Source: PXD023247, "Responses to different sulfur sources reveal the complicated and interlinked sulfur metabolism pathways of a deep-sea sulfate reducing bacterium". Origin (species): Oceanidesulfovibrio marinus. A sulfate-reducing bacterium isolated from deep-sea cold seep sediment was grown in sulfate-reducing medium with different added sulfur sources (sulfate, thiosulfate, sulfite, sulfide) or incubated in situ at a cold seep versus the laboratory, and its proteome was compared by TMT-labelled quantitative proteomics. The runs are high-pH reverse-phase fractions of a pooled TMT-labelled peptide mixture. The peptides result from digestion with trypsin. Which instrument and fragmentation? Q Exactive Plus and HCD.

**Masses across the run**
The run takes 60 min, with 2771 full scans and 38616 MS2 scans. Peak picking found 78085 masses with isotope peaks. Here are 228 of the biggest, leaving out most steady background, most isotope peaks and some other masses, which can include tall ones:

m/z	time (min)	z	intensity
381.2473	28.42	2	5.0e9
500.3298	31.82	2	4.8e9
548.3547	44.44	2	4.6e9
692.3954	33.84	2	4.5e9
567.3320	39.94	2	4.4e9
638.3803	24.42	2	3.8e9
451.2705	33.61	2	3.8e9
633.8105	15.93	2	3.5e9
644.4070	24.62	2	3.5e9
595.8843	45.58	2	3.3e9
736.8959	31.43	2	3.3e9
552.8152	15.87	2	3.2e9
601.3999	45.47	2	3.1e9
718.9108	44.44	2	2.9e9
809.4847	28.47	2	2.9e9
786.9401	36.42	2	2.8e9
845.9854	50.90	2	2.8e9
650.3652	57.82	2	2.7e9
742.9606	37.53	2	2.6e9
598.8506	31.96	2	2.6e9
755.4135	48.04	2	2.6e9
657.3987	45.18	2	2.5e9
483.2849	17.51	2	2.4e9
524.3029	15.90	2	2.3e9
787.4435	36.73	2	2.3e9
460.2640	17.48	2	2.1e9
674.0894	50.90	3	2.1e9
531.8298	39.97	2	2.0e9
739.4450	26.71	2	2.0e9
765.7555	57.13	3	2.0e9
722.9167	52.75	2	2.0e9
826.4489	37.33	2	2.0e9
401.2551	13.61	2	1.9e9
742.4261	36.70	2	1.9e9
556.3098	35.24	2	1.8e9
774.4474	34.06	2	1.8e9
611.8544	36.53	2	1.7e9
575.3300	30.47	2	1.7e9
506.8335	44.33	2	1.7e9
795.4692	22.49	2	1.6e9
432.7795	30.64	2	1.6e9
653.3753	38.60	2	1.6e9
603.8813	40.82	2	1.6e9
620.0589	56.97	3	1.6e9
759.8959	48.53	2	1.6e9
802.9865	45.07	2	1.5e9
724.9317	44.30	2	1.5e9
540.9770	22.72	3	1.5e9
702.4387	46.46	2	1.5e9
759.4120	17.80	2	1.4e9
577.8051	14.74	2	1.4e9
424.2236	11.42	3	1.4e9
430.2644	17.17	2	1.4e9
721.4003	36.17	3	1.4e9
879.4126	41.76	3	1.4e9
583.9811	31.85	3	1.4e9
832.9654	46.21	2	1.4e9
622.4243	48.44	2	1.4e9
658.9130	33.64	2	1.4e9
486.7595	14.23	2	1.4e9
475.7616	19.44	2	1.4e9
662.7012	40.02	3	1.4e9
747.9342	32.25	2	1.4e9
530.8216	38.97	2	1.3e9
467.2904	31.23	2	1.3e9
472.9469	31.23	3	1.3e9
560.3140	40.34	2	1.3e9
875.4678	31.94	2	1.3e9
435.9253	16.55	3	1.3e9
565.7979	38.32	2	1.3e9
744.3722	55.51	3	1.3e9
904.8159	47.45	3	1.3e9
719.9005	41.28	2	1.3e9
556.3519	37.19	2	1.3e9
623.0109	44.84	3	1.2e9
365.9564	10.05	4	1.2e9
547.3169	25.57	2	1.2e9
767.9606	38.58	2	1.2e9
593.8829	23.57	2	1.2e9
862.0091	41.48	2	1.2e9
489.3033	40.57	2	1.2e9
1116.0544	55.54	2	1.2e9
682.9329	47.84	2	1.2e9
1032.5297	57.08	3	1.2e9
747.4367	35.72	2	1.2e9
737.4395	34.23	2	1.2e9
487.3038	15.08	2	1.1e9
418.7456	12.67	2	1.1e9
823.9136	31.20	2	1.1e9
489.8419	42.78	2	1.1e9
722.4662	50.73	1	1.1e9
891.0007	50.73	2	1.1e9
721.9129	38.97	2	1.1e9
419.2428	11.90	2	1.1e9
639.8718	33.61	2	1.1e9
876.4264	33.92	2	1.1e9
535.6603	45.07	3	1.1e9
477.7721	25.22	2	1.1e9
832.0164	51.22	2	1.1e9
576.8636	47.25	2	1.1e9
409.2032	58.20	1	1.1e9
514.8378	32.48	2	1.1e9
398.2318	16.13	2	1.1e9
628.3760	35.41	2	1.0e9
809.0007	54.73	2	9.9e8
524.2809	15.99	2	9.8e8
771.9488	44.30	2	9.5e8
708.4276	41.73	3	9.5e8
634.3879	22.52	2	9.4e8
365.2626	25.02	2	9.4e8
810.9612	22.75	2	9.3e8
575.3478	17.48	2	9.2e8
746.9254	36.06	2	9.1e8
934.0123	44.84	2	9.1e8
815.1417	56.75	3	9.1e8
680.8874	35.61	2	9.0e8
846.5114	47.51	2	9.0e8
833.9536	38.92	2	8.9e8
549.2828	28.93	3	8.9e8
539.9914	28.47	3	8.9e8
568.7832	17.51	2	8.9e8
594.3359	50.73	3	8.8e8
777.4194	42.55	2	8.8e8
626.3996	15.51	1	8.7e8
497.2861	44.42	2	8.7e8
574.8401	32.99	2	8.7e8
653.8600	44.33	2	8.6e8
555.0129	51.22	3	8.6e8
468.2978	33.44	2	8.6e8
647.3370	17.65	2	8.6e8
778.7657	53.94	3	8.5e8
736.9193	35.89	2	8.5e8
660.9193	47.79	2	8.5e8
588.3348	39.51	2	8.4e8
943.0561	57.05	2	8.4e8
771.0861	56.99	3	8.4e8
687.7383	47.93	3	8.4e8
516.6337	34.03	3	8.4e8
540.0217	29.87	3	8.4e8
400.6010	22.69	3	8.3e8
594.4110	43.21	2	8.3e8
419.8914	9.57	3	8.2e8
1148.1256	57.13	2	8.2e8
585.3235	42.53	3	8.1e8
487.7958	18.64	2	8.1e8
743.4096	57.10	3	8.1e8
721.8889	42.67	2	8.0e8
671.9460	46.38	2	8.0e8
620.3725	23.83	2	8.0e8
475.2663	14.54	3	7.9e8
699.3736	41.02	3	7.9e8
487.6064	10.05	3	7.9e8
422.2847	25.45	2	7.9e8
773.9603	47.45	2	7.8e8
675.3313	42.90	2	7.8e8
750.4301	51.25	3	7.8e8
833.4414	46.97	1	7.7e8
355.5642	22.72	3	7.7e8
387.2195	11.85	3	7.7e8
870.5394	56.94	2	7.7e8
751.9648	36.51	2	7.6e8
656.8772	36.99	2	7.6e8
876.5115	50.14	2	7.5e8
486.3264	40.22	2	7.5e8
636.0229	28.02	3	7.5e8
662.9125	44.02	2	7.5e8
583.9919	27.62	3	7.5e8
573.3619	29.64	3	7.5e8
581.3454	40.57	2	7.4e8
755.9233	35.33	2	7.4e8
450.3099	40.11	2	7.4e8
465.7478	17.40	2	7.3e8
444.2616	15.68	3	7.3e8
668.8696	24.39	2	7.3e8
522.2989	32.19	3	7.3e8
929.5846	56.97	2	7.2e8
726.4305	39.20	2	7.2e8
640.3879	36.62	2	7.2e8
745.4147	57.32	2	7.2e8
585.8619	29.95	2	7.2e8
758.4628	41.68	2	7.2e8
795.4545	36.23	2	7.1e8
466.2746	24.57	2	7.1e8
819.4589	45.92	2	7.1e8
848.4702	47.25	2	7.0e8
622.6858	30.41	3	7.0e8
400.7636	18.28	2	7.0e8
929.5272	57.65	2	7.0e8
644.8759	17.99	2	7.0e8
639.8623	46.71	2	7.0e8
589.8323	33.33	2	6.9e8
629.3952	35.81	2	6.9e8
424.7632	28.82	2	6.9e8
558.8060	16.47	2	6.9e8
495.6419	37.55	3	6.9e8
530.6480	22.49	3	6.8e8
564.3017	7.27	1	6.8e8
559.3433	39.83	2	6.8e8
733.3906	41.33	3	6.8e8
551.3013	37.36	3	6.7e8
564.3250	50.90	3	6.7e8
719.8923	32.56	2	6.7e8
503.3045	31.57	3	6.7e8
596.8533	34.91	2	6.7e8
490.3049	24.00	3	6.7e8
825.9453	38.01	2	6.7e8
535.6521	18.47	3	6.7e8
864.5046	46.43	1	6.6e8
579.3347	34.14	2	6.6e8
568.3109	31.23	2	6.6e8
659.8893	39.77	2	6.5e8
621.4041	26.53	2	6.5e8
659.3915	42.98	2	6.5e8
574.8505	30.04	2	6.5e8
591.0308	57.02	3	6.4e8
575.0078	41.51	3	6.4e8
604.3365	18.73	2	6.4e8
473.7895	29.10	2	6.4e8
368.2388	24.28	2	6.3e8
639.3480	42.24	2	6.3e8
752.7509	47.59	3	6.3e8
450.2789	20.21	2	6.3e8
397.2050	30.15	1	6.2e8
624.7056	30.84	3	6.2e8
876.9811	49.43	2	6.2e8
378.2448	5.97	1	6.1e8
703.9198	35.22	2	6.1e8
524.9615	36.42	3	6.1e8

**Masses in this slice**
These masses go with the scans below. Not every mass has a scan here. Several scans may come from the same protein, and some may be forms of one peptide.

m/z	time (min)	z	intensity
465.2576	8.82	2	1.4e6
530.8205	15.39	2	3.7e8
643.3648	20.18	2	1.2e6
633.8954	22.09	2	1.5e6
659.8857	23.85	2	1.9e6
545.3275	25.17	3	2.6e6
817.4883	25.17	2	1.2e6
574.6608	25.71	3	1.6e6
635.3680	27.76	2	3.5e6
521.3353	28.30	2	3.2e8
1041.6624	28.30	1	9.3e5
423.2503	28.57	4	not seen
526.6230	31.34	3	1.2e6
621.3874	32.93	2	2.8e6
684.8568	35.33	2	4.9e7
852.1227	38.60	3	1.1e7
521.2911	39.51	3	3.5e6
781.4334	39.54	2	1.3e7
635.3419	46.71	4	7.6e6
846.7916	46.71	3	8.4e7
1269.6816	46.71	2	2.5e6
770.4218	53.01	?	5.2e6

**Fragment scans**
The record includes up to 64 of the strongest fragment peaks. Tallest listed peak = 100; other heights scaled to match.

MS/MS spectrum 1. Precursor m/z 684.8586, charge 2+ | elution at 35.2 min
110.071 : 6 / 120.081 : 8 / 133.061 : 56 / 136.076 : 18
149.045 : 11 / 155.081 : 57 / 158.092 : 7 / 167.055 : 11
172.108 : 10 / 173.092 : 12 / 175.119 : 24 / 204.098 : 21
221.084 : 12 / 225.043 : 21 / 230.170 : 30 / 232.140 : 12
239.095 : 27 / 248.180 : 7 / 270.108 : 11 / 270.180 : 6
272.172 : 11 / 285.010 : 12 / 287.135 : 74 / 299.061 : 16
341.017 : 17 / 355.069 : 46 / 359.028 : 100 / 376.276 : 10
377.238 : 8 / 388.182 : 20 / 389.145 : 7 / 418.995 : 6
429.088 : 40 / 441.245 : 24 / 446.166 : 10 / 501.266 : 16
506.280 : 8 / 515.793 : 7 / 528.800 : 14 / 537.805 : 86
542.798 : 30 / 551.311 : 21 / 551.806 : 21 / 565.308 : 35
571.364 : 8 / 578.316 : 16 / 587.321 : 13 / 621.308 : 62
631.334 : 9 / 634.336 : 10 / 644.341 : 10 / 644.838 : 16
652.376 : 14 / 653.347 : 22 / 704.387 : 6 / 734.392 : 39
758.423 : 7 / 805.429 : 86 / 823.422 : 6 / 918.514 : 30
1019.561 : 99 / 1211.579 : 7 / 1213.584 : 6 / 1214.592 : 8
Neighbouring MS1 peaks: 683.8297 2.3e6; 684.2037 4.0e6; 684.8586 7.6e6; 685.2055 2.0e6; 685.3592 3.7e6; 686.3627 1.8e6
Interpretation: [TMT6plex]-NFEEFAVAGR
Estimated confidence: uncertain
Alternatives: n/a
Source protein: Sodium:solute symporter family protein (E8L03_02195, A0ABX6NCA8), if the peptide is right
Peaks accounted for: 175.119 = y1, 232.140 = y2, 158.092 = y1-NH3, 120.081 = imm. F, 230.170 = whole tag

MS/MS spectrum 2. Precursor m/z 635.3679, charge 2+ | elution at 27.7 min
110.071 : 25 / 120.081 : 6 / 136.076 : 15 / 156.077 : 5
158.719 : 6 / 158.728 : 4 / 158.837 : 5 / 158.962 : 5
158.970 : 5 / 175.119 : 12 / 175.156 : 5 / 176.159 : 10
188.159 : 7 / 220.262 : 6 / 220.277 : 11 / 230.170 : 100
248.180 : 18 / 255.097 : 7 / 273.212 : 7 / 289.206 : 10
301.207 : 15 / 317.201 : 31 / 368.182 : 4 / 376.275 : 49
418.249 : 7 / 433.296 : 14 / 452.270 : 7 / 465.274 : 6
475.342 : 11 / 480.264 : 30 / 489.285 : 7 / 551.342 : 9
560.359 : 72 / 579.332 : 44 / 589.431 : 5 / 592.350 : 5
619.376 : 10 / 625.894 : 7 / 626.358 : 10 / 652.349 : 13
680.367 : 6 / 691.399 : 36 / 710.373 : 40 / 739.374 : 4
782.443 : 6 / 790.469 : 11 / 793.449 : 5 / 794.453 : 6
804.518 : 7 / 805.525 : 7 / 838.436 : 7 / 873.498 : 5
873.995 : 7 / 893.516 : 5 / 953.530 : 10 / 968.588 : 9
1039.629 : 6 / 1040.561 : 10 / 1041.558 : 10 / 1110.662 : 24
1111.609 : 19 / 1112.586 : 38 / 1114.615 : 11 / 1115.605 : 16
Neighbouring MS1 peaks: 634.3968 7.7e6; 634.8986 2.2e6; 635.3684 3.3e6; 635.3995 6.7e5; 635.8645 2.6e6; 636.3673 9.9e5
Interpretation: [TMT6plex]-SYVMPSK[TMT6plex]
Estimated confidence: secure
Alternatives: n/a
Source protein: SPOR domain-containing protein (DQK91_08270, A0A6P1ZHC5)
Peaks accounted for: 376.275 = y1, 560.359 = y3, 691.399 = y4, 790.469 = y5, 953.530 = y6, 317.201 = b1, 480.264 = b2, 579.332 = b3, 710.373 = b4, 289.206 = a1, 452.270 = a2, 551.342 = a3, 626.358 = parent-H2O++, 136.076 = imm. Y, 230.170 = whole tag

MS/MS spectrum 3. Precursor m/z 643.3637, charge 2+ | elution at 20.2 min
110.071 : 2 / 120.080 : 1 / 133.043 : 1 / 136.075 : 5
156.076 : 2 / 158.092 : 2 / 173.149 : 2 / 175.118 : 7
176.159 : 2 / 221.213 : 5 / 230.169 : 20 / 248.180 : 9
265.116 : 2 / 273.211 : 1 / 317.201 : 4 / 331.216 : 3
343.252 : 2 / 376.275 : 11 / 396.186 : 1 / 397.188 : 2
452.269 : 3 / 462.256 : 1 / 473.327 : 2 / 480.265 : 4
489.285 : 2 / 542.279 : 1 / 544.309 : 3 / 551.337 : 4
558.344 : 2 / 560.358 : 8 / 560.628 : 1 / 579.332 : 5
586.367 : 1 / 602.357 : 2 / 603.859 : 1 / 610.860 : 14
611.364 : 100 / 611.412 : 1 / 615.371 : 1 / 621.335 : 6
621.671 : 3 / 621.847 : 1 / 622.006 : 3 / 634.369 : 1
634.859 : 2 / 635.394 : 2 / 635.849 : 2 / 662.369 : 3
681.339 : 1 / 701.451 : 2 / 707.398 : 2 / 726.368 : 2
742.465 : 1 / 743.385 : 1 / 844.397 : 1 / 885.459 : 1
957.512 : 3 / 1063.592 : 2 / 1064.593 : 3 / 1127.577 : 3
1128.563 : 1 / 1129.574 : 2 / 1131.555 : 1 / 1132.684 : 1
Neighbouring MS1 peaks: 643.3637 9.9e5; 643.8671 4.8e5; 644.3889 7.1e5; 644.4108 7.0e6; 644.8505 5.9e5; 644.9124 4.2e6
Compared with scan 2, the neutral mass is about 15.99 Da heavier. Recurring here: scan 2's b1, b2, b3, y1 and y3. Moved by the same mass: scan 2's b4 to 726.368, y4 to 707.398.
Interpretation: [TMT6plex]-SYVM[Oxidation]PSK[TMT6plex]
Estimated confidence: probable
Alternatives: n/a
Source protein: SPOR domain-containing protein (DQK91_08270, A0A6P1ZHC5)
Peaks accounted for: 376.275 = y1, 560.358 = y3, 707.398 = y4, 317.201 = b1, 480.265 = b2, 579.332 = b3, 726.368 = b4, 742.465 = y5-CH4SO, 462.256 = b2-H2O, 662.369 = b4-CH4SO, 452.269 = a2, 551.337 = a3, 611.364 = parent-CH4SO++, 136.075 = imm. Y, 230.169 = whole tag

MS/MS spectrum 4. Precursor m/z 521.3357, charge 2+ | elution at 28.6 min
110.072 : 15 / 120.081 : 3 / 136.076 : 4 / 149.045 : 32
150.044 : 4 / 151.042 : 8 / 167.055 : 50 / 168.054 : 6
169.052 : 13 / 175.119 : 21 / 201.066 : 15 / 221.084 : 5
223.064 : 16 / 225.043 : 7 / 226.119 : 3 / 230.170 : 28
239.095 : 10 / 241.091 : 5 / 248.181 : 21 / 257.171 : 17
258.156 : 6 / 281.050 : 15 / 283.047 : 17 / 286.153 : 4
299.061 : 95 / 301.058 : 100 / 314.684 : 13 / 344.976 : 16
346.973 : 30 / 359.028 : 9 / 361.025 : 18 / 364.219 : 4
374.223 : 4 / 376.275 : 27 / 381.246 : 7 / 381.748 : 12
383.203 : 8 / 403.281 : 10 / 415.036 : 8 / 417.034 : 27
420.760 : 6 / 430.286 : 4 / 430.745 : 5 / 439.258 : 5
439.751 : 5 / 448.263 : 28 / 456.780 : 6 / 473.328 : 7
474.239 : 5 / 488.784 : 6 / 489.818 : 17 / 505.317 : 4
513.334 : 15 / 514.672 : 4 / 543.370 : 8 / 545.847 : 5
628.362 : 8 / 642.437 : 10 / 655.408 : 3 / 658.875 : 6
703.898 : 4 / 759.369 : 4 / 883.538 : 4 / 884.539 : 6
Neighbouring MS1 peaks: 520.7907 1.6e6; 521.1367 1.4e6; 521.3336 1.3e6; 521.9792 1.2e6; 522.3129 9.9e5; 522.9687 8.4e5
Interpretation: [TMT6plex]-SLLVPQR
Estimated confidence: probable
Alternatives: n/a
Source protein: Efflux RND transporter periplasmic adaptor subunit (DQK91_15645, A0A6P1ZHR5)
Peaks accounted for: 175.119 = y1, 430.286 = b2, 543.370 = b3, 642.437 = b4, 286.153 = y2-NH3, 383.203 = y3-NH3, 230.170 = whole tag

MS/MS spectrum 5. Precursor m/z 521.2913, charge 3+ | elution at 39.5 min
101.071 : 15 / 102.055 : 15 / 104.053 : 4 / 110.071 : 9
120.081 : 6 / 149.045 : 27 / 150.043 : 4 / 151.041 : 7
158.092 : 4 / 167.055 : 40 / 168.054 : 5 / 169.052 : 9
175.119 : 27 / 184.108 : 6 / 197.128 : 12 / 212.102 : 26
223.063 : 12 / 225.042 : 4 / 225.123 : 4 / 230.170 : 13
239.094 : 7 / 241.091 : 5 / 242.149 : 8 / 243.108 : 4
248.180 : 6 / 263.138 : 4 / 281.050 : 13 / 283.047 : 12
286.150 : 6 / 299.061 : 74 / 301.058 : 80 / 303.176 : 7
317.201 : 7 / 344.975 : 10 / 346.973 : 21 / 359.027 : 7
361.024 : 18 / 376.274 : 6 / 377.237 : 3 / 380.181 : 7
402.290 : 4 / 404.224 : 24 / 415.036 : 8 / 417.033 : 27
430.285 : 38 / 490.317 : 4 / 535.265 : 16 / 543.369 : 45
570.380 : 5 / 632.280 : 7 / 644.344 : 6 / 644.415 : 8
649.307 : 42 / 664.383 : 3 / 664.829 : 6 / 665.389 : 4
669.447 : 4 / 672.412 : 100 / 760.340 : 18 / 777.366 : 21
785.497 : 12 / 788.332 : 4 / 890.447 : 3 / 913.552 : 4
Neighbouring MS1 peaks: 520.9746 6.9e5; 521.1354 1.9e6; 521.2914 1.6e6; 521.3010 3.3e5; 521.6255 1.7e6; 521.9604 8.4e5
Interpretation: [TMT6plex]-SLLEIQNMTQR
Estimated confidence: secure
Alternatives: n/a
Source protein: ABC transporter ATP-binding protein (E8L03_10065, A0ABX6NFB2)
Peaks accounted for: 175.119 = y1, 303.176 = y2, 404.224 = y3, 535.265 = y4, 649.307 = y5, 777.366 = y6, 890.447 = y7, 317.201 = b1, 430.285 = b2, 543.369 = b3, 672.412 = b4, 785.497 = b5, 913.552 = b6, 158.092 = y1-NH3, 286.150 = y2-NH3, 632.280 = y5-NH3, 760.340 = y6-NH3, 380.181 = y6-H2O++, 402.290 = a2, 644.415 = a4, 242.149 = int. IQ, 243.108 = int. QN, 101.071 = imm. Q, 102.055 = imm. E, 104.053 = imm. M, 230.170 = whole tag

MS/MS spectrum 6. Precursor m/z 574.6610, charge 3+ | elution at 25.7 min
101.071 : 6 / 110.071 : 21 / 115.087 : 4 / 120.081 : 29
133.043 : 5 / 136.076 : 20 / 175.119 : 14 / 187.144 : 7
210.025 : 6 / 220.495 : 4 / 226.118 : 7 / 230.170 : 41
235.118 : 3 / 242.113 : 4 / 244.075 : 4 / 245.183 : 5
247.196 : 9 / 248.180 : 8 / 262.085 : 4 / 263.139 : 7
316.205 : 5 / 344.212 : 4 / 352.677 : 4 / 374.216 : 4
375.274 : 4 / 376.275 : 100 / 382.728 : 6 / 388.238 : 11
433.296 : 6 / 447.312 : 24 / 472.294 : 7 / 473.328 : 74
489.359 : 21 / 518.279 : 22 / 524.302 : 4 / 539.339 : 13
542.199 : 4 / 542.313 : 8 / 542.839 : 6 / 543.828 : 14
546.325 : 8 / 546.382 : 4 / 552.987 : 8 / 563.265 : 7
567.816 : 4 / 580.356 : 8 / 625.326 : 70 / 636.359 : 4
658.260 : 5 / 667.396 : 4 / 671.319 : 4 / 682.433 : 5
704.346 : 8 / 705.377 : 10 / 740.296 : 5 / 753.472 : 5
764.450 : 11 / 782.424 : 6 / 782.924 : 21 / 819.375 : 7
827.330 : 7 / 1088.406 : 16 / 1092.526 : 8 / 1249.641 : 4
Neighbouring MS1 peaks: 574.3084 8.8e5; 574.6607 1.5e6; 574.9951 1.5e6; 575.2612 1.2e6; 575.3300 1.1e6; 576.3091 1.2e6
Interpretation: [TMT6plex]-W[Dioxidation]DK[TMT6plex]DVDPK[TMT6plex]
Estimated confidence: probable
Alternatives: n/a
Source protein: Periplasmic heavy metal sensor (E8L03_18870, A0ABX6NJV0)
Peaks accounted for: 376.275 = y1, 473.328 = y2, 344.212 = y4++, 580.356 = y6++, 563.265 = b2, 518.279 = b4++, 567.816 = b5++, 1249.641 = b6, 625.326 = b6++, 230.170 = whole tag

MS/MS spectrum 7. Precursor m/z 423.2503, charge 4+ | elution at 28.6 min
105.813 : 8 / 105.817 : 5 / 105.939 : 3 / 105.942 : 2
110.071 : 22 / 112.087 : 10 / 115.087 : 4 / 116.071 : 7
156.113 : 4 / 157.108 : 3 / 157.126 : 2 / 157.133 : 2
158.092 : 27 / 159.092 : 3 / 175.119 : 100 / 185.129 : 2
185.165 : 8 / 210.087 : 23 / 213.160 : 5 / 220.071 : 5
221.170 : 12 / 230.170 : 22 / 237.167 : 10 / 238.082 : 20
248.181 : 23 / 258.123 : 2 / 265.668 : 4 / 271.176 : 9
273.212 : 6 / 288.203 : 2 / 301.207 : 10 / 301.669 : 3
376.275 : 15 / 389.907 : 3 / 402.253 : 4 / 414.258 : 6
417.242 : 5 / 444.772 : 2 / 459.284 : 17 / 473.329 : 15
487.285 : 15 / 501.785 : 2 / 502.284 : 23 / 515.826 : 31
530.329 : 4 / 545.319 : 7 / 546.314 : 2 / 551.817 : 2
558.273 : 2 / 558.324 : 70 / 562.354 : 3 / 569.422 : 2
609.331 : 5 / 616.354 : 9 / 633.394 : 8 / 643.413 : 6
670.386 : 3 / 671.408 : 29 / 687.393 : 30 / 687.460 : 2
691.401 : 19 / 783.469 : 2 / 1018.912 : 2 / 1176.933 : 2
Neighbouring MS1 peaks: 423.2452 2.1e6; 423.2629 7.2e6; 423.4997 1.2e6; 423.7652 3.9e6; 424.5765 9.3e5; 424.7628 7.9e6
Against scan 6, the neutral mass is about 31.99 Da lighter. Shared peaks include scan 6's y1 and y2. Moved by the same mass, divided by the ion's charge: that scan's b4++ to 502.284, b5++ to 551.817, b6++ to 609.331.
Interpretation: [TMT6plex]-WDK[TMT6plex]DVDPK[TMT6plex]
Estimated confidence: probable
Alternatives: n/a
Source protein: Periplasmic heavy metal sensor (E8L03_18870, A0ABX6NJV0)
Peaks accounted for: 376.275 = y1, 473.329 = y2, 237.167 = y2++, 444.772 = b3++, 502.284 = b4++, 551.817 = b5++, 609.331 = b6++, 159.092 = imm. W, 230.170 = whole tag

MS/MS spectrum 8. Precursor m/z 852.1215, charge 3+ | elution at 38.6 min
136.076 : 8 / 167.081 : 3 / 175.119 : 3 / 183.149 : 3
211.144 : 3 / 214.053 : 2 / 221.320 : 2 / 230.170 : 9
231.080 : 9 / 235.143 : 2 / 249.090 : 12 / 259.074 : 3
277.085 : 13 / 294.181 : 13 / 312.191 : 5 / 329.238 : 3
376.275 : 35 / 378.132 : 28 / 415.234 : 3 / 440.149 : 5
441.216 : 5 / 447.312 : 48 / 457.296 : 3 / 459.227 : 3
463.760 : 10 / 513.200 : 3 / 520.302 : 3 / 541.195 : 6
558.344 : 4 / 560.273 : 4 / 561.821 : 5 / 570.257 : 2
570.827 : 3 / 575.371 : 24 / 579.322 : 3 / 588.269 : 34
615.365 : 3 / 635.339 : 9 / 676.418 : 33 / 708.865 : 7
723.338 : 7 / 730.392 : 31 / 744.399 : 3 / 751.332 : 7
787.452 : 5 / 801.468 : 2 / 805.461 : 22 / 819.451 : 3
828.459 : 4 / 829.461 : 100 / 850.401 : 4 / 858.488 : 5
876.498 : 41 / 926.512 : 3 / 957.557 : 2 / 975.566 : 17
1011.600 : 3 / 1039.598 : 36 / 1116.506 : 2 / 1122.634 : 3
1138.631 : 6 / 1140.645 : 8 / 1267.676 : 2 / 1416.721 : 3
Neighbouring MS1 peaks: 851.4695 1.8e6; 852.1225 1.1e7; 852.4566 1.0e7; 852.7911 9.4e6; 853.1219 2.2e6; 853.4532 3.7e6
Interpretation: [TMT6plex]-VQSADVPITM[Oxidation]EYVAETQAK[TMT6plex]
Estimated confidence: secure
Alternatives: n/a
Source protein: Efflux RND transporter periplasmic adaptor subunit (DQK91_15645, A0A6P1ZHR5)
Peaks accounted for: 376.275 = y1, 447.312 = y2, 575.371 = y3, 676.418 = y4, 805.461 = y5, 876.498 = y6, 975.566 = y7, 1138.631 = y8, 1267.676 = y9, 329.238 = b1, 457.296 = b2, 615.365 = b4, 730.392 = b5, 829.461 = b6, 926.512 = b7, 1039.598 = b8, 1140.645 = b9, 1416.721 = b11, 558.344 = y3-NH3, 787.452 = y5-H2O, 858.488 = y6-H2O, 957.557 = y7-H2O, 1122.634 = b9-H2O, 801.468 = a6, 1011.600 = a8, 183.149 = int. PI-CO, 211.144 = int. PI, 231.080 = int. TM[Oxidation]-H2O, 249.090 = int. TM[Oxidation], 259.074 = int. M[Oxidation]E-H2O, 277.085 = int. M[Oxidation]E, 294.181 = int. PIT-H2O, 312.191 = int. PIT, 378.132 = int. TM[Oxidation]E, 440.149 = int. M[Oxidation]EY, 459.227 = int. PITM[Oxidation], 541.195 = int. TM[Oxidation]EY, 588.269 = int. PITM[Oxidation]E, 751.332 = int. PITM[Oxidation]EY, 136.076 = imm. Y, 230.170 = whole tag

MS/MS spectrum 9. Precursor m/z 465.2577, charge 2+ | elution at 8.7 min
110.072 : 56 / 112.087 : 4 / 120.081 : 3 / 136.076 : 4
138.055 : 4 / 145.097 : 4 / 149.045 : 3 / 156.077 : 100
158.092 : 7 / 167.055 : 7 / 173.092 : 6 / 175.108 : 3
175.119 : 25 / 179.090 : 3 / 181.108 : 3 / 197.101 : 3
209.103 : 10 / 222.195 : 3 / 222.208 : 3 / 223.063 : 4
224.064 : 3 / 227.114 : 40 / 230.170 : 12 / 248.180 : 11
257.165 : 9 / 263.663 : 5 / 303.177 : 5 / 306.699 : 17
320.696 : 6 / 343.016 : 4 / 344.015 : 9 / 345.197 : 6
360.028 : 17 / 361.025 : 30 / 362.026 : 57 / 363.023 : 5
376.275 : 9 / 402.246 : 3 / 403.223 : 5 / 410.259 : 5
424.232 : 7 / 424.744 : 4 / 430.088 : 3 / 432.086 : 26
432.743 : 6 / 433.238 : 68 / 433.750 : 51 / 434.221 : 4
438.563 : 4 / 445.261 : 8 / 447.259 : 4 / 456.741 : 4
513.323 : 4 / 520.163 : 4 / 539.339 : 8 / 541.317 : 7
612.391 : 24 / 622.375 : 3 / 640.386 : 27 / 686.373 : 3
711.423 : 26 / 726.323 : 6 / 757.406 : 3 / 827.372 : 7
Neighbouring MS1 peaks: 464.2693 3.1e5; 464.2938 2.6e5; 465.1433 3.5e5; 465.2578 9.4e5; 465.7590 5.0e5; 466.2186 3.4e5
Interpretation: no reliable match

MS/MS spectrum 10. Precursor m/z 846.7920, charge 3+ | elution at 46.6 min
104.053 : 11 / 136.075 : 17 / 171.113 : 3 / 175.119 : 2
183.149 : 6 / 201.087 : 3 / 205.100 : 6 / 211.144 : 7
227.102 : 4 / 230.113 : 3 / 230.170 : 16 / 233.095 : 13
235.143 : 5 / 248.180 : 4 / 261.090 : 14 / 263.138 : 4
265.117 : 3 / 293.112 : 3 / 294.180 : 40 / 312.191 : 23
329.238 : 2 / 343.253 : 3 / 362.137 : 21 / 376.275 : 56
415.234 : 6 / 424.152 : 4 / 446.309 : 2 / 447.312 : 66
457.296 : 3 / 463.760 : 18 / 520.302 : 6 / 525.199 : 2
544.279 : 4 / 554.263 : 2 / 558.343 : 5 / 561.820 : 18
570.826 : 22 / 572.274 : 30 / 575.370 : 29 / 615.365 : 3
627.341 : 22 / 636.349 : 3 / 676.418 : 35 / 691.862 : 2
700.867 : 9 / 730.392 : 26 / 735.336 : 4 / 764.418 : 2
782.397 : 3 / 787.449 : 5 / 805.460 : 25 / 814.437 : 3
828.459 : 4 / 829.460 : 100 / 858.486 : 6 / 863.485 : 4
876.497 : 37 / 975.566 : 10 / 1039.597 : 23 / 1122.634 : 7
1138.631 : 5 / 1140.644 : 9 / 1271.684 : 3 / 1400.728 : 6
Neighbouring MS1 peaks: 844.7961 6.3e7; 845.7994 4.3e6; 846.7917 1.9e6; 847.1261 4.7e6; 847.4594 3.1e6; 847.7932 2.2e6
Against scan 8, the neutral mass is about 15.99 Da lighter. The peaks in common include scan 8's y1, y2, y3, y4, y5, y6, y7 and y8. Moved by the same mass: scan 8's b11 to 1400.728.
Interpretation: [TMT6plex]-VQSADVPITMEYVAETQAK[TMT6plex]
Estimated confidence: secure
Alternatives: n/a
Source protein: Efflux RND transporter periplasmic adaptor subunit (DQK91_15645, A0A6P1ZHR5)
Peaks accounted for: 376.275 = y1, 447.312 = y2, 575.370 = y3, 676.418 = y4, 805.460 = y5, 876.497 = y6, 975.566 = y7, 1138.631 = y8, 329.238 = b1, 457.296 = b2, 615.365 = b4, 730.392 = b5, 829.460 = b6, 1039.597 = b8, 1140.644 = b9, 1271.684 = b10, 1400.728 = b11, 558.343 = y3-NH3, 787.449 = y5-H2O, 858.486 = y6-H2O, 1122.634 = b9-H2O, 171.113 = int. VA, 183.149 = int. PI-CO, 201.087 = int. AE, 205.100 = int. TM-CO, 211.144 = int. PI, 230.113 = int. TQ, 233.095 = int. TM, 235.143 = int. YV-CO, 261.090 = int. ME, 263.138 = int. YV, 265.117 = int. EY-CO, 293.112 = int. EY, 294.180 = int. PIT-H2O, 312.191 = int. PIT, 362.137 = int. TME, 424.152 = int. MEY, 525.199 = int. TMEY, 572.274 = int. PITME, 735.336 = int. PITMEY, 104.053 = imm. M, 136.075 = imm. Y, 230.170 = whole tag

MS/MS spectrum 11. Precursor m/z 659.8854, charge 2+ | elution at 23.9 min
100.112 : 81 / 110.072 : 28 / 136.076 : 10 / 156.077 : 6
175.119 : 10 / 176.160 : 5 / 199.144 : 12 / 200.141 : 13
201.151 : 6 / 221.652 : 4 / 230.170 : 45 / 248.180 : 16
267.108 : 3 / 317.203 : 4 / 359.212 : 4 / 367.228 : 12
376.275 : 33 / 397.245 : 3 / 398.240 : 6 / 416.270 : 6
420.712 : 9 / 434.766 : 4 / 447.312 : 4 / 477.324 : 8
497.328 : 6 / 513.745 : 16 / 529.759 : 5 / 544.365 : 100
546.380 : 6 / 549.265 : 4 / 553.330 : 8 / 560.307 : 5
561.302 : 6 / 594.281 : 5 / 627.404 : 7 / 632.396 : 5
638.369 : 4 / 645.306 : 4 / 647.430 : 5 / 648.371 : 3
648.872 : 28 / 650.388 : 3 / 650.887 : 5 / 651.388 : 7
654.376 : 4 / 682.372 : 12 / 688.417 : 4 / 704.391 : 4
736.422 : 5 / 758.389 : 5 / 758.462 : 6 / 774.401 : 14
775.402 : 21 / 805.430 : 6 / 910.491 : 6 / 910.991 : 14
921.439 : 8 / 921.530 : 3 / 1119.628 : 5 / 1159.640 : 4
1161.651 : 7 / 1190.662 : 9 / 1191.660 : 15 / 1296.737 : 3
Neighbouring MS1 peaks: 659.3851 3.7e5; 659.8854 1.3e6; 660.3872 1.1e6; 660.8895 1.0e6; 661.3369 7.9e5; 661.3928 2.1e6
Interpretation: not identified

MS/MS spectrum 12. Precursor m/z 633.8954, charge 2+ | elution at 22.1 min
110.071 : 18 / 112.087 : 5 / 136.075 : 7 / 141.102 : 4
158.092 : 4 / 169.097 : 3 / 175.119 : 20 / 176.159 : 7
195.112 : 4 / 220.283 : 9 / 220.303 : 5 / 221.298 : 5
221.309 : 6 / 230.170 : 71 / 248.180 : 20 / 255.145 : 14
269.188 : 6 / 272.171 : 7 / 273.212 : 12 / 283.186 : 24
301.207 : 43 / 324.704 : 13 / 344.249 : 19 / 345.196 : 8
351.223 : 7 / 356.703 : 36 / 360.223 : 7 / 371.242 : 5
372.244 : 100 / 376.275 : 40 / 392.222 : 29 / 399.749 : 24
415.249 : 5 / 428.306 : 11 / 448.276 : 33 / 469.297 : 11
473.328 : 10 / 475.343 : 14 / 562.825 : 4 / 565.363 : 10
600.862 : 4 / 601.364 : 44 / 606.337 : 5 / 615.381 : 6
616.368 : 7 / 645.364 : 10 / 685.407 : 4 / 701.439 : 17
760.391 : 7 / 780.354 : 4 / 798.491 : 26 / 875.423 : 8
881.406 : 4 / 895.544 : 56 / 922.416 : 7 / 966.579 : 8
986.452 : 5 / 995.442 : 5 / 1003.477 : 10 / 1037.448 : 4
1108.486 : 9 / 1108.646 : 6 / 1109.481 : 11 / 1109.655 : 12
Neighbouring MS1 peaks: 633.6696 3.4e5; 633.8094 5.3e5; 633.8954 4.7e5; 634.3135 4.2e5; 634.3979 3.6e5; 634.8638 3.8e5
Interpretation: [TMT6plex]-AAPPPEVK[TMT6plex]
Estimated confidence: secure
Alternatives: n/a
Source protein: Efflux RND transporter periplasmic adaptor subunit (DQK91_15645, A0A6P1ZHR5)
Peaks accounted for: 376.275 = y1, 475.343 = y2, 701.439 = y4, 351.223 = y4++, 798.491 = y5, 399.749 = y5++, 895.544 = y6, 448.276 = y6++, 966.579 = y7, 301.207 = b1, 372.244 = b2, 469.297 = b3, 273.212 = a1, 344.249 = a2, 141.102 = int. AP-CO, 169.097 = int. AP, 195.112 = int. PP, 230.170 = whole tag

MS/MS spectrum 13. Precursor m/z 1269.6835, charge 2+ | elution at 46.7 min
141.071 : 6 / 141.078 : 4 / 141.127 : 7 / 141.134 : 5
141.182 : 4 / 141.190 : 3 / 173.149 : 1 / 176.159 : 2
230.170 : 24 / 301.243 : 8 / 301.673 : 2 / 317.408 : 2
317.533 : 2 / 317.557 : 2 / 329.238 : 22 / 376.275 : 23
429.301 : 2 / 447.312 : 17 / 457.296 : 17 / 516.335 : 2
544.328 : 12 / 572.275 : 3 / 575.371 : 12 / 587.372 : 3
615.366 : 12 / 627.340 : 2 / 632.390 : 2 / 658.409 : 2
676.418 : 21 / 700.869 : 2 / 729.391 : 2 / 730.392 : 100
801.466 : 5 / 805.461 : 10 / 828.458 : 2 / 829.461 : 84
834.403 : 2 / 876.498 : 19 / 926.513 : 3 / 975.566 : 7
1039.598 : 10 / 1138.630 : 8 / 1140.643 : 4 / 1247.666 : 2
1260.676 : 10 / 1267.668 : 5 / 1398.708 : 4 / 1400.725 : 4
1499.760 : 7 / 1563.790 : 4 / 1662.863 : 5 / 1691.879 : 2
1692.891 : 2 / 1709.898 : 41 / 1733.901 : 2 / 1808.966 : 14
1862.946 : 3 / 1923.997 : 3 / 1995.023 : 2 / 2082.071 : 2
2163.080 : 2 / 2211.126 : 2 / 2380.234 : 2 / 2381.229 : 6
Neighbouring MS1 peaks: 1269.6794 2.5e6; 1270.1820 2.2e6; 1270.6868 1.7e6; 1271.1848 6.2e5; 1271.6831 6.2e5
Same neutral mass as scan 10, in a different charge state and at about the same time. The peaks in common include scan 10's y1, y2, y3, y4, y5, y6, y7 and y8.
Interpretation: [TMT6plex]-VQSADVPITMEYVAETQAK[TMT6plex]
Estimated confidence: secure
Alternatives: n/a
Source protein: Efflux RND transporter periplasmic adaptor subunit (DQK91_15645, A0A6P1ZHR5)
Peaks accounted for: 376.275 = y1, 447.312 = y2, 575.371 = y3, 676.418 = y4, 805.461 = y5, 876.498 = y6, 975.566 = y7, 1138.630 = y8, 1267.668 = y9, 1398.708 = y10, 1499.760 = y11, 1709.898 = y13, 1808.966 = y14, 1923.997 = y15, 1995.023 = y16, 2082.071 = y17, 329.238 = b1, 457.296 = b2, 544.328 = b3, 615.366 = b4, 730.392 = b5, 829.461 = b6, 926.513 = b7, 1039.598 = b8, 1140.643 = b9, 1400.725 = b11, 1563.790 = b12, 1662.863 = b13, 1733.901 = b14, 1862.946 = b15, 2163.080 = b18, 658.409 = y4-H2O, 1691.879 = y13-H2O, 301.243 = a1, 429.301 = a2, 516.335 = a3, 587.372 = a4, 801.466 = a6, 1260.676 = parent-H2O++, 572.275 = int. PITME, 230.170 = whole tag, 1692.891 = y13-H2O 13C

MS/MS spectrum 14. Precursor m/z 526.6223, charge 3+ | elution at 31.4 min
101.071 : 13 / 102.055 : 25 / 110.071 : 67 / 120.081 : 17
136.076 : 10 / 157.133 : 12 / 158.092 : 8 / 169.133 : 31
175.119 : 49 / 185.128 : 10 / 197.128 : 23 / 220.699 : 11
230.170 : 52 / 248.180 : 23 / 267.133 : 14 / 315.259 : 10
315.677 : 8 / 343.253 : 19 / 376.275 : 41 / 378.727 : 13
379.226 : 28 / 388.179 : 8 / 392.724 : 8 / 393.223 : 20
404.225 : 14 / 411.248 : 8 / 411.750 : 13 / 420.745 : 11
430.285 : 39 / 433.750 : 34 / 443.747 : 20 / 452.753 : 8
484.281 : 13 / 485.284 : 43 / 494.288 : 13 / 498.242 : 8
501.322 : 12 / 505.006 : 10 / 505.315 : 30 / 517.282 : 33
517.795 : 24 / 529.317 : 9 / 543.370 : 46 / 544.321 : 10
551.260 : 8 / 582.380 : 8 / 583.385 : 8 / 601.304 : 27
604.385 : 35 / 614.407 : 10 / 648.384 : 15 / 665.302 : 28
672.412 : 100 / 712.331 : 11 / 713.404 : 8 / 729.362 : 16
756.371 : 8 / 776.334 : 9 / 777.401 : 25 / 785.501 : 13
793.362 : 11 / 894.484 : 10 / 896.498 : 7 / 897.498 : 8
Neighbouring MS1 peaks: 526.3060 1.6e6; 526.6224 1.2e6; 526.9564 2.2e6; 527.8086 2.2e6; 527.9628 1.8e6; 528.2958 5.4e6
Relative to scan 5, this peptide measures about 15.99 Da heavier. The peaks in common include scan 5's b2, b3, b4, b5, y1 and y3. Moved by the same mass: that scan's y4 to 551.260, y5 to 665.302, y6 to 793.362.
Interpretation: [TMT6plex]-SLLEIQNM[Oxidation]TQR
Estimated confidence: secure
Alternatives: n/a
Source protein: ABC transporter ATP-binding protein (E8L03_10065, A0ABX6NFB2)
Peaks accounted for: 175.119 = y1, 404.225 = y3, 551.260 = y4, 665.302 = y5, 793.362 = y6, 430.285 = b2, 543.370 = b3, 672.412 = b4, 785.501 = b5, 158.092 = y1-NH3, 601.304 = y5-CH4SO, 729.362 = y6-CH4SO, 776.334 = y6-NH3, 388.179 = y6-H2O++, 101.071 = imm. Q, 102.055 = imm. E, 230.170 = whole tag

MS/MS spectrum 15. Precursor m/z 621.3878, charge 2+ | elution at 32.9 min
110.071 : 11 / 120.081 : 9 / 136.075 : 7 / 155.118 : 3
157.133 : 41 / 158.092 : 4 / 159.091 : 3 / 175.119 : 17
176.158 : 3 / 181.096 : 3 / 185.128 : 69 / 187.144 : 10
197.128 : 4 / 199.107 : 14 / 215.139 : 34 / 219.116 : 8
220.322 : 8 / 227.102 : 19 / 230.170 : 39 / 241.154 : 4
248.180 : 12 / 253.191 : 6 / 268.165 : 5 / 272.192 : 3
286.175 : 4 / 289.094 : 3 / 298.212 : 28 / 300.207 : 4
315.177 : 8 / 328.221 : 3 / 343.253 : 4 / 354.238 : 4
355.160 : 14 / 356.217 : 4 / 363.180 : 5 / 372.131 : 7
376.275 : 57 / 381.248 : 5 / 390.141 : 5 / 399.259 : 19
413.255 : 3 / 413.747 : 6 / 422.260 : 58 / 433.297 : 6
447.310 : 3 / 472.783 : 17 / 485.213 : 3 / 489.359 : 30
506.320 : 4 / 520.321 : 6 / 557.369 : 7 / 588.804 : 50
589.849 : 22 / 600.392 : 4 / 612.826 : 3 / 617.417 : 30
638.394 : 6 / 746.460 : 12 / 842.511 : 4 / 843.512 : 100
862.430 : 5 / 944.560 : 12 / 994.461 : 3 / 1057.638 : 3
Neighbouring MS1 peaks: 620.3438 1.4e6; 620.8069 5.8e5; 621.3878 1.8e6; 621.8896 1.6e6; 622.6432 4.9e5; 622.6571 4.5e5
Interpretation: AILTPEQLK[TMT6plex]
Estimated confidence: secure
Alternatives: n/a
Source protein: Periplasmic heavy metal sensor (E8L03_18870, A0ABX6NJV0)
Peaks accounted for: 376.275 = y1, 489.359 = y2, 617.417 = y3, 746.460 = y4, 843.512 = y5, 422.260 = y5++, 944.560 = y6, 472.783 = y6++, 1057.638 = y7, 185.128 = b2, 298.212 = b3, 399.259 = b4, 600.392 = y3-NH3, 413.255 = y5-H2O++, 413.747 = y5-NH3++, 520.321 = y7-H2O++, 381.248 = b4-H2O, 157.133 = a2, 181.096 = int. TP-H2O, 187.144 = int. LT-CO, 197.128 = int. LT-H2O, 199.107 = int. TP, 215.139 = int. LT, 227.102 = int. PE, 328.221 = int. ILT, 355.160 = int. PEQ, 230.170 = whole tag

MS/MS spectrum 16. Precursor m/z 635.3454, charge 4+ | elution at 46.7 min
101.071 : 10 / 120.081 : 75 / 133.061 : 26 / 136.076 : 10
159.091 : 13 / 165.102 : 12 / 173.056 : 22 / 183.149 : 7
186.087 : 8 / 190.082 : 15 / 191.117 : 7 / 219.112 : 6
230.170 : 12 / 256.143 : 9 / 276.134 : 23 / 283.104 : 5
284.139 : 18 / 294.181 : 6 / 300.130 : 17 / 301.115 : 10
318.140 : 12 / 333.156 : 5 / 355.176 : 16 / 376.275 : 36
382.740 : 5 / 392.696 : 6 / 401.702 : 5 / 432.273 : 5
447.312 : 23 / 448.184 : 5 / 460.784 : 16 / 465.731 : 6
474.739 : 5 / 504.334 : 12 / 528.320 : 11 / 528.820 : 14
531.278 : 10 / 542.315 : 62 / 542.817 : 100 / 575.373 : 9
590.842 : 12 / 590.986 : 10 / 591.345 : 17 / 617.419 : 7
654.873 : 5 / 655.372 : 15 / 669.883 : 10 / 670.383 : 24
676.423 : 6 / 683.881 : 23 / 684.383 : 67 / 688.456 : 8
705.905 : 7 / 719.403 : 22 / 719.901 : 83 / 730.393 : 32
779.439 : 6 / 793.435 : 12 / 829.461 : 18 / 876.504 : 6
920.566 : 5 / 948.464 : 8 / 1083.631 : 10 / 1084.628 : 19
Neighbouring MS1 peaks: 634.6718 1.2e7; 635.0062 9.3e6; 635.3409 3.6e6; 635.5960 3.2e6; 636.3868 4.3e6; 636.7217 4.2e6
The same neutral mass as scan 13, in a different charge state and at about the same time. Shared peaks include that scan's b5, b6, y1, y2, y3, y4 and y6.
Interpretation: [TMT6plex]-VQSADVPITMEYVAETQAK[TMT6plex]
Estimated confidence: probable
Alternatives: n/a
Source protein: Efflux RND transporter periplasmic adaptor subunit (DQK91_15645, A0A6P1ZHR5)
Peaks accounted for: 376.275 = y1, 447.312 = y2, 575.373 = y3, 676.423 = y4, 876.504 = y6, 730.393 = b5, 829.461 = b6, 101.071 = imm. Q, 136.076 = imm. Y, 230.170 = whole tag

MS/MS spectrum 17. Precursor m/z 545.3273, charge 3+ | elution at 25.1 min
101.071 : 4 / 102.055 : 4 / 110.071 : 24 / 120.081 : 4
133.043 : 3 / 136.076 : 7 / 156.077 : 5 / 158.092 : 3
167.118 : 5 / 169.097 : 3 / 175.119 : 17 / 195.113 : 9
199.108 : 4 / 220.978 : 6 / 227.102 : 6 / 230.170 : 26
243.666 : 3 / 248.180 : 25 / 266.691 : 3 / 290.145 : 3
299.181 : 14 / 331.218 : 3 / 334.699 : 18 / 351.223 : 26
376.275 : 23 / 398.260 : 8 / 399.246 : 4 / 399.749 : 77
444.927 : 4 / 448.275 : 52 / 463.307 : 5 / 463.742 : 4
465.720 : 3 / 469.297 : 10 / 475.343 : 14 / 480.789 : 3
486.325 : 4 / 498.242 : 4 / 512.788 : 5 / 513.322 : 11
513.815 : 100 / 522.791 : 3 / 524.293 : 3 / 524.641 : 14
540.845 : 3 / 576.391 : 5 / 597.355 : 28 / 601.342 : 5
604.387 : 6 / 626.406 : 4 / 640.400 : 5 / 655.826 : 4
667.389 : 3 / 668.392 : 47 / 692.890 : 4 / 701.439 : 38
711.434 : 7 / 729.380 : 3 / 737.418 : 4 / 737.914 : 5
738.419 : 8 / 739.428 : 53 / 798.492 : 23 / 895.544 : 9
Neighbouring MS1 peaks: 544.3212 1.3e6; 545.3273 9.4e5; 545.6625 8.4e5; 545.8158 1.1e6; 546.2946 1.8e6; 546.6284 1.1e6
Against scan 12, the neutral mass is about 367.18 Da heavier. Recurring here: that scan's y1, y2, y4, y4++, y5, y5++, y6 and y6++. Moved by the same mass: scan 12's b1 to 668.392 (b5 here), b2 to 739.428 (b6 here).
Interpretation: [TMT6plex]-PAAQAAPPPEVK[TMT6plex]
Estimated confidence: secure
Alternatives: n/a
Source protein: Efflux RND transporter periplasmic adaptor subunit (DQK91_15645, A0A6P1ZHR5)
Peaks accounted for: 376.275 = y1, 475.343 = y2, 604.387 = y3, 701.439 = y4, 351.223 = y4++, 798.492 = y5, 399.749 = y5++, 895.544 = y6, 448.275 = y6++, 398.260 = b2, 469.297 = b3, 597.355 = b4, 668.392 = b5, 739.428 = b6, 640.400 = a5, 711.434 = a6, 167.118 = int. PP-CO, 169.097 = int. AP, 195.113 = int. PP, 199.108 = int. PE-CO, 227.102 = int. PE, 101.071 = imm. Q, 102.055 = imm. E, 230.170 = whole tag

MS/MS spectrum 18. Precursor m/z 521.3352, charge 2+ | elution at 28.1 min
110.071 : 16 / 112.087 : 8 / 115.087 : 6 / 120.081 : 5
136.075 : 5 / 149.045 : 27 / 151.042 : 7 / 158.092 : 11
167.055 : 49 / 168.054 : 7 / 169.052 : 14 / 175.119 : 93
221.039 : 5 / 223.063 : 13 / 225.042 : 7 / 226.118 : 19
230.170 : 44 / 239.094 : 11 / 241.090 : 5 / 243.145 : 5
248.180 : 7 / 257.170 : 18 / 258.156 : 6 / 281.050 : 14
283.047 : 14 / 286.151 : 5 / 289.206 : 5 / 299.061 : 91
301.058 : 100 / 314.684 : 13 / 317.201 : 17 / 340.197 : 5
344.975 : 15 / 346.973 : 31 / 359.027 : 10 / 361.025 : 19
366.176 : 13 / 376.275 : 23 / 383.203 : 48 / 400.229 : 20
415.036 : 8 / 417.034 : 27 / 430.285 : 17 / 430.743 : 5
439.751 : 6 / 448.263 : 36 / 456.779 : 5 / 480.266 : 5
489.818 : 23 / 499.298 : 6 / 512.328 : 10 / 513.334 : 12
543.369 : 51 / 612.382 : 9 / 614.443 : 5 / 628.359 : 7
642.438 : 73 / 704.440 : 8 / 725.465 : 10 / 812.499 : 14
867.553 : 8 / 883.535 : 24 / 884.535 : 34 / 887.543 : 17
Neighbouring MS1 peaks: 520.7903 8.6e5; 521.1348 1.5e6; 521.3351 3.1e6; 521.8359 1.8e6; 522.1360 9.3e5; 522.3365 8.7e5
Same precursor as scan 4. The peaks in common include scan 4's b2, b3, b4 and y1.
Interpretation: [TMT6plex]-SLLVPQR
Estimated confidence: secure
Alternatives: n/a
Source protein: Efflux RND transporter periplasmic adaptor subunit (DQK91_15645, A0A6P1ZHR5)
Peaks accounted for: 175.119 = y1, 400.229 = y3, 499.298 = y4, 612.382 = y5, 725.465 = y6, 317.201 = b1, 430.285 = b2, 543.369 = b3, 642.438 = b4, 867.553 = b6, 158.092 = y1-NH3, 286.151 = y2-NH3, 383.203 = y3-NH3, 289.206 = a1, 614.443 = a4, 512.328 = parent-H2O++, 112.087 = imm. R-NH3, 230.170 = whole tag

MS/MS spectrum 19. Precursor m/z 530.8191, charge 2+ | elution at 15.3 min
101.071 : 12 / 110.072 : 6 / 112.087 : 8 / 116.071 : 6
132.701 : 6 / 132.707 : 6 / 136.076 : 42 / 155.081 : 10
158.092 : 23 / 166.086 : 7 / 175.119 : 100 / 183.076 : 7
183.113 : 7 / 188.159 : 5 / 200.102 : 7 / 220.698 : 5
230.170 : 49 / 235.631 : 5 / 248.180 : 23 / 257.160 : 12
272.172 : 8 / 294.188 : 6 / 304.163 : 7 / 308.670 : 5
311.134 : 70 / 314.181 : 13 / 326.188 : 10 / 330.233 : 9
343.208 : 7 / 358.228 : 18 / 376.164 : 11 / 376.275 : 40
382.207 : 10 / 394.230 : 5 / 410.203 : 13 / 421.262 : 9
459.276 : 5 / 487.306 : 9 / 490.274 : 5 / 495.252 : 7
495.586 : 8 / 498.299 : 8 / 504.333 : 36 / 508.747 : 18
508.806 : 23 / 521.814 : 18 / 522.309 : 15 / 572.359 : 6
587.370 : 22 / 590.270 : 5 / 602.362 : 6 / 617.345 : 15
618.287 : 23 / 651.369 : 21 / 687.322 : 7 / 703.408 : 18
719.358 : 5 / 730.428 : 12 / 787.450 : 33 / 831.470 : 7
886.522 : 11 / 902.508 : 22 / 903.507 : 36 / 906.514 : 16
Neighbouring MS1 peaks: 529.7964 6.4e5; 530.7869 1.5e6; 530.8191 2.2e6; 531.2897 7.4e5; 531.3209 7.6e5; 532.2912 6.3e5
Interpretation: [TMT6plex]-QTGTLGVR
Estimated confidence: secure
Alternatives: n/a
Source protein: Efflux RND transporter periplasmic adaptor subunit (DQK91_15645, A0A6P1ZHR5)
Peaks accounted for: 175.119 = y1, 602.362 = y6, 703.408 = y7, 358.228 = b1, 459.276 = b2, 617.345 = b4, 730.428 = b5, 787.450 = b6, 886.522 = b7, 158.092 = y1-NH3, 257.160 = y2-NH3, 314.181 = y3-NH3, 330.233 = a1, 521.814 = parent-H2O++, 522.309 = parent-NH3++, 101.071 = imm. Q, 112.087 = imm. R-NH3, 230.170 = whole tag

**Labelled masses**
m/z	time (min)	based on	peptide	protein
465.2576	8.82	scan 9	no label	-
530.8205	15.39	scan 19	[TMT6plex]-QTGTLGVR	Efflux RND transporter periplasmic adaptor subunit (A0A6P1ZHR5)
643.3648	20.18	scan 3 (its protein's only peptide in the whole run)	[TMT6plex]-SYVM[Oxidation]PSK[TMT6plex]	SPOR domain-containing protein (A0A6P1ZHC5) (rests on one peptide)
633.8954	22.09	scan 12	[TMT6plex]-AAPPPEVK[TMT6plex]	Efflux RND transporter periplasmic adaptor subunit (A0A6P1ZHR5)
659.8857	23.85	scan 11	no label	-
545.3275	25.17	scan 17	[TMT6plex]-PAAQAAPPPEVK[TMT6plex]	Efflux RND transporter periplasmic adaptor subunit (A0A6P1ZHR5)
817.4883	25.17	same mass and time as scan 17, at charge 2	[TMT6plex]-PAAQAAPPPEVK[TMT6plex]	Efflux RND transporter periplasmic adaptor subunit (A0A6P1ZHR5)
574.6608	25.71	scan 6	[TMT6plex]-W[Dioxidation]DK[TMT6plex]DVDPK[TMT6plex]	Periplasmic heavy metal sensor (A0ABX6NJV0)
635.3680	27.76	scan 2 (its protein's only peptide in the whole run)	[TMT6plex]-SYVMPSK[TMT6plex]	SPOR domain-containing protein (A0A6P1ZHC5) (rests on one peptide)
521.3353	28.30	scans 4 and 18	[TMT6plex]-SLLVPQR	Efflux RND transporter periplasmic adaptor subunit (A0A6P1ZHR5)
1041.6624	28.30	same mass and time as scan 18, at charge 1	[TMT6plex]-SLLVPQR	Efflux RND transporter periplasmic adaptor subunit (A0A6P1ZHR5)
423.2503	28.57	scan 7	[TMT6plex]-WDK[TMT6plex]DVDPK[TMT6plex]	Periplasmic heavy metal sensor (A0ABX6NJV0)
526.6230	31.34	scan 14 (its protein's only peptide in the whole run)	[TMT6plex]-SLLEIQNM[Oxidation]TQR	ABC transporter ATP-binding protein (A0ABX6NFB2) (rests on one peptide)
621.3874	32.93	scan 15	AILTPEQLK[TMT6plex]	Periplasmic heavy metal sensor (A0ABX6NJV0)
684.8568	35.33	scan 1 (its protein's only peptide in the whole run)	[TMT6plex]-NFEEFAVAGR (uncertain)	Sodium:solute symporter family protein (A0ABX6NCA8), if the peptide is right (rests on one peptide)
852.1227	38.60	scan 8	[TMT6plex]-VQSADVPITM[Oxidation]EYVAETQAK[TMT6plex]	Efflux RND transporter periplasmic adaptor subunit (A0A6P1ZHR5)
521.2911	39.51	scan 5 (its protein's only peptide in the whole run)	[TMT6plex]-SLLEIQNMTQR	ABC transporter ATP-binding protein (A0ABX6NFB2) (rests on one peptide)
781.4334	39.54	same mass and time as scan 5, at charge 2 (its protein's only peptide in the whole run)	[TMT6plex]-SLLEIQNMTQR	ABC transporter ATP-binding protein (A0ABX6NFB2) (rests on one peptide)
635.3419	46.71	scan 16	[TMT6plex]-VQSADVPITMEYVAETQAK[TMT6plex]	Efflux RND transporter periplasmic adaptor subunit (A0A6P1ZHR5)
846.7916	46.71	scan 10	[TMT6plex]-VQSADVPITMEYVAETQAK[TMT6plex]	Efflux RND transporter periplasmic adaptor subunit (A0A6P1ZHR5)
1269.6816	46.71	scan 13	[TMT6plex]-VQSADVPITMEYVAETQAK[TMT6plex]	Efflux RND transporter periplasmic adaptor subunit (A0A6P1ZHR5)
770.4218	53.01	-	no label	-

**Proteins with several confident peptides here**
- Scans 4, 8, 10, 12, 13, 16, 17, 18 and 19: 5 peptides of Efflux RND transporter periplasmic adaptor subunit (DQK91_15645, A0A6P1ZHR5). These scans cover residues 44-55, 59-77, 280-287 and 315-321 of its 420 residues.
- Scans 6, 7 and 15: 2 peptides of Periplasmic heavy metal sensor (E8L03_18870, A0ABX6NJV0). These scans cover residues 176-183 and 212-220 of its 225 residues.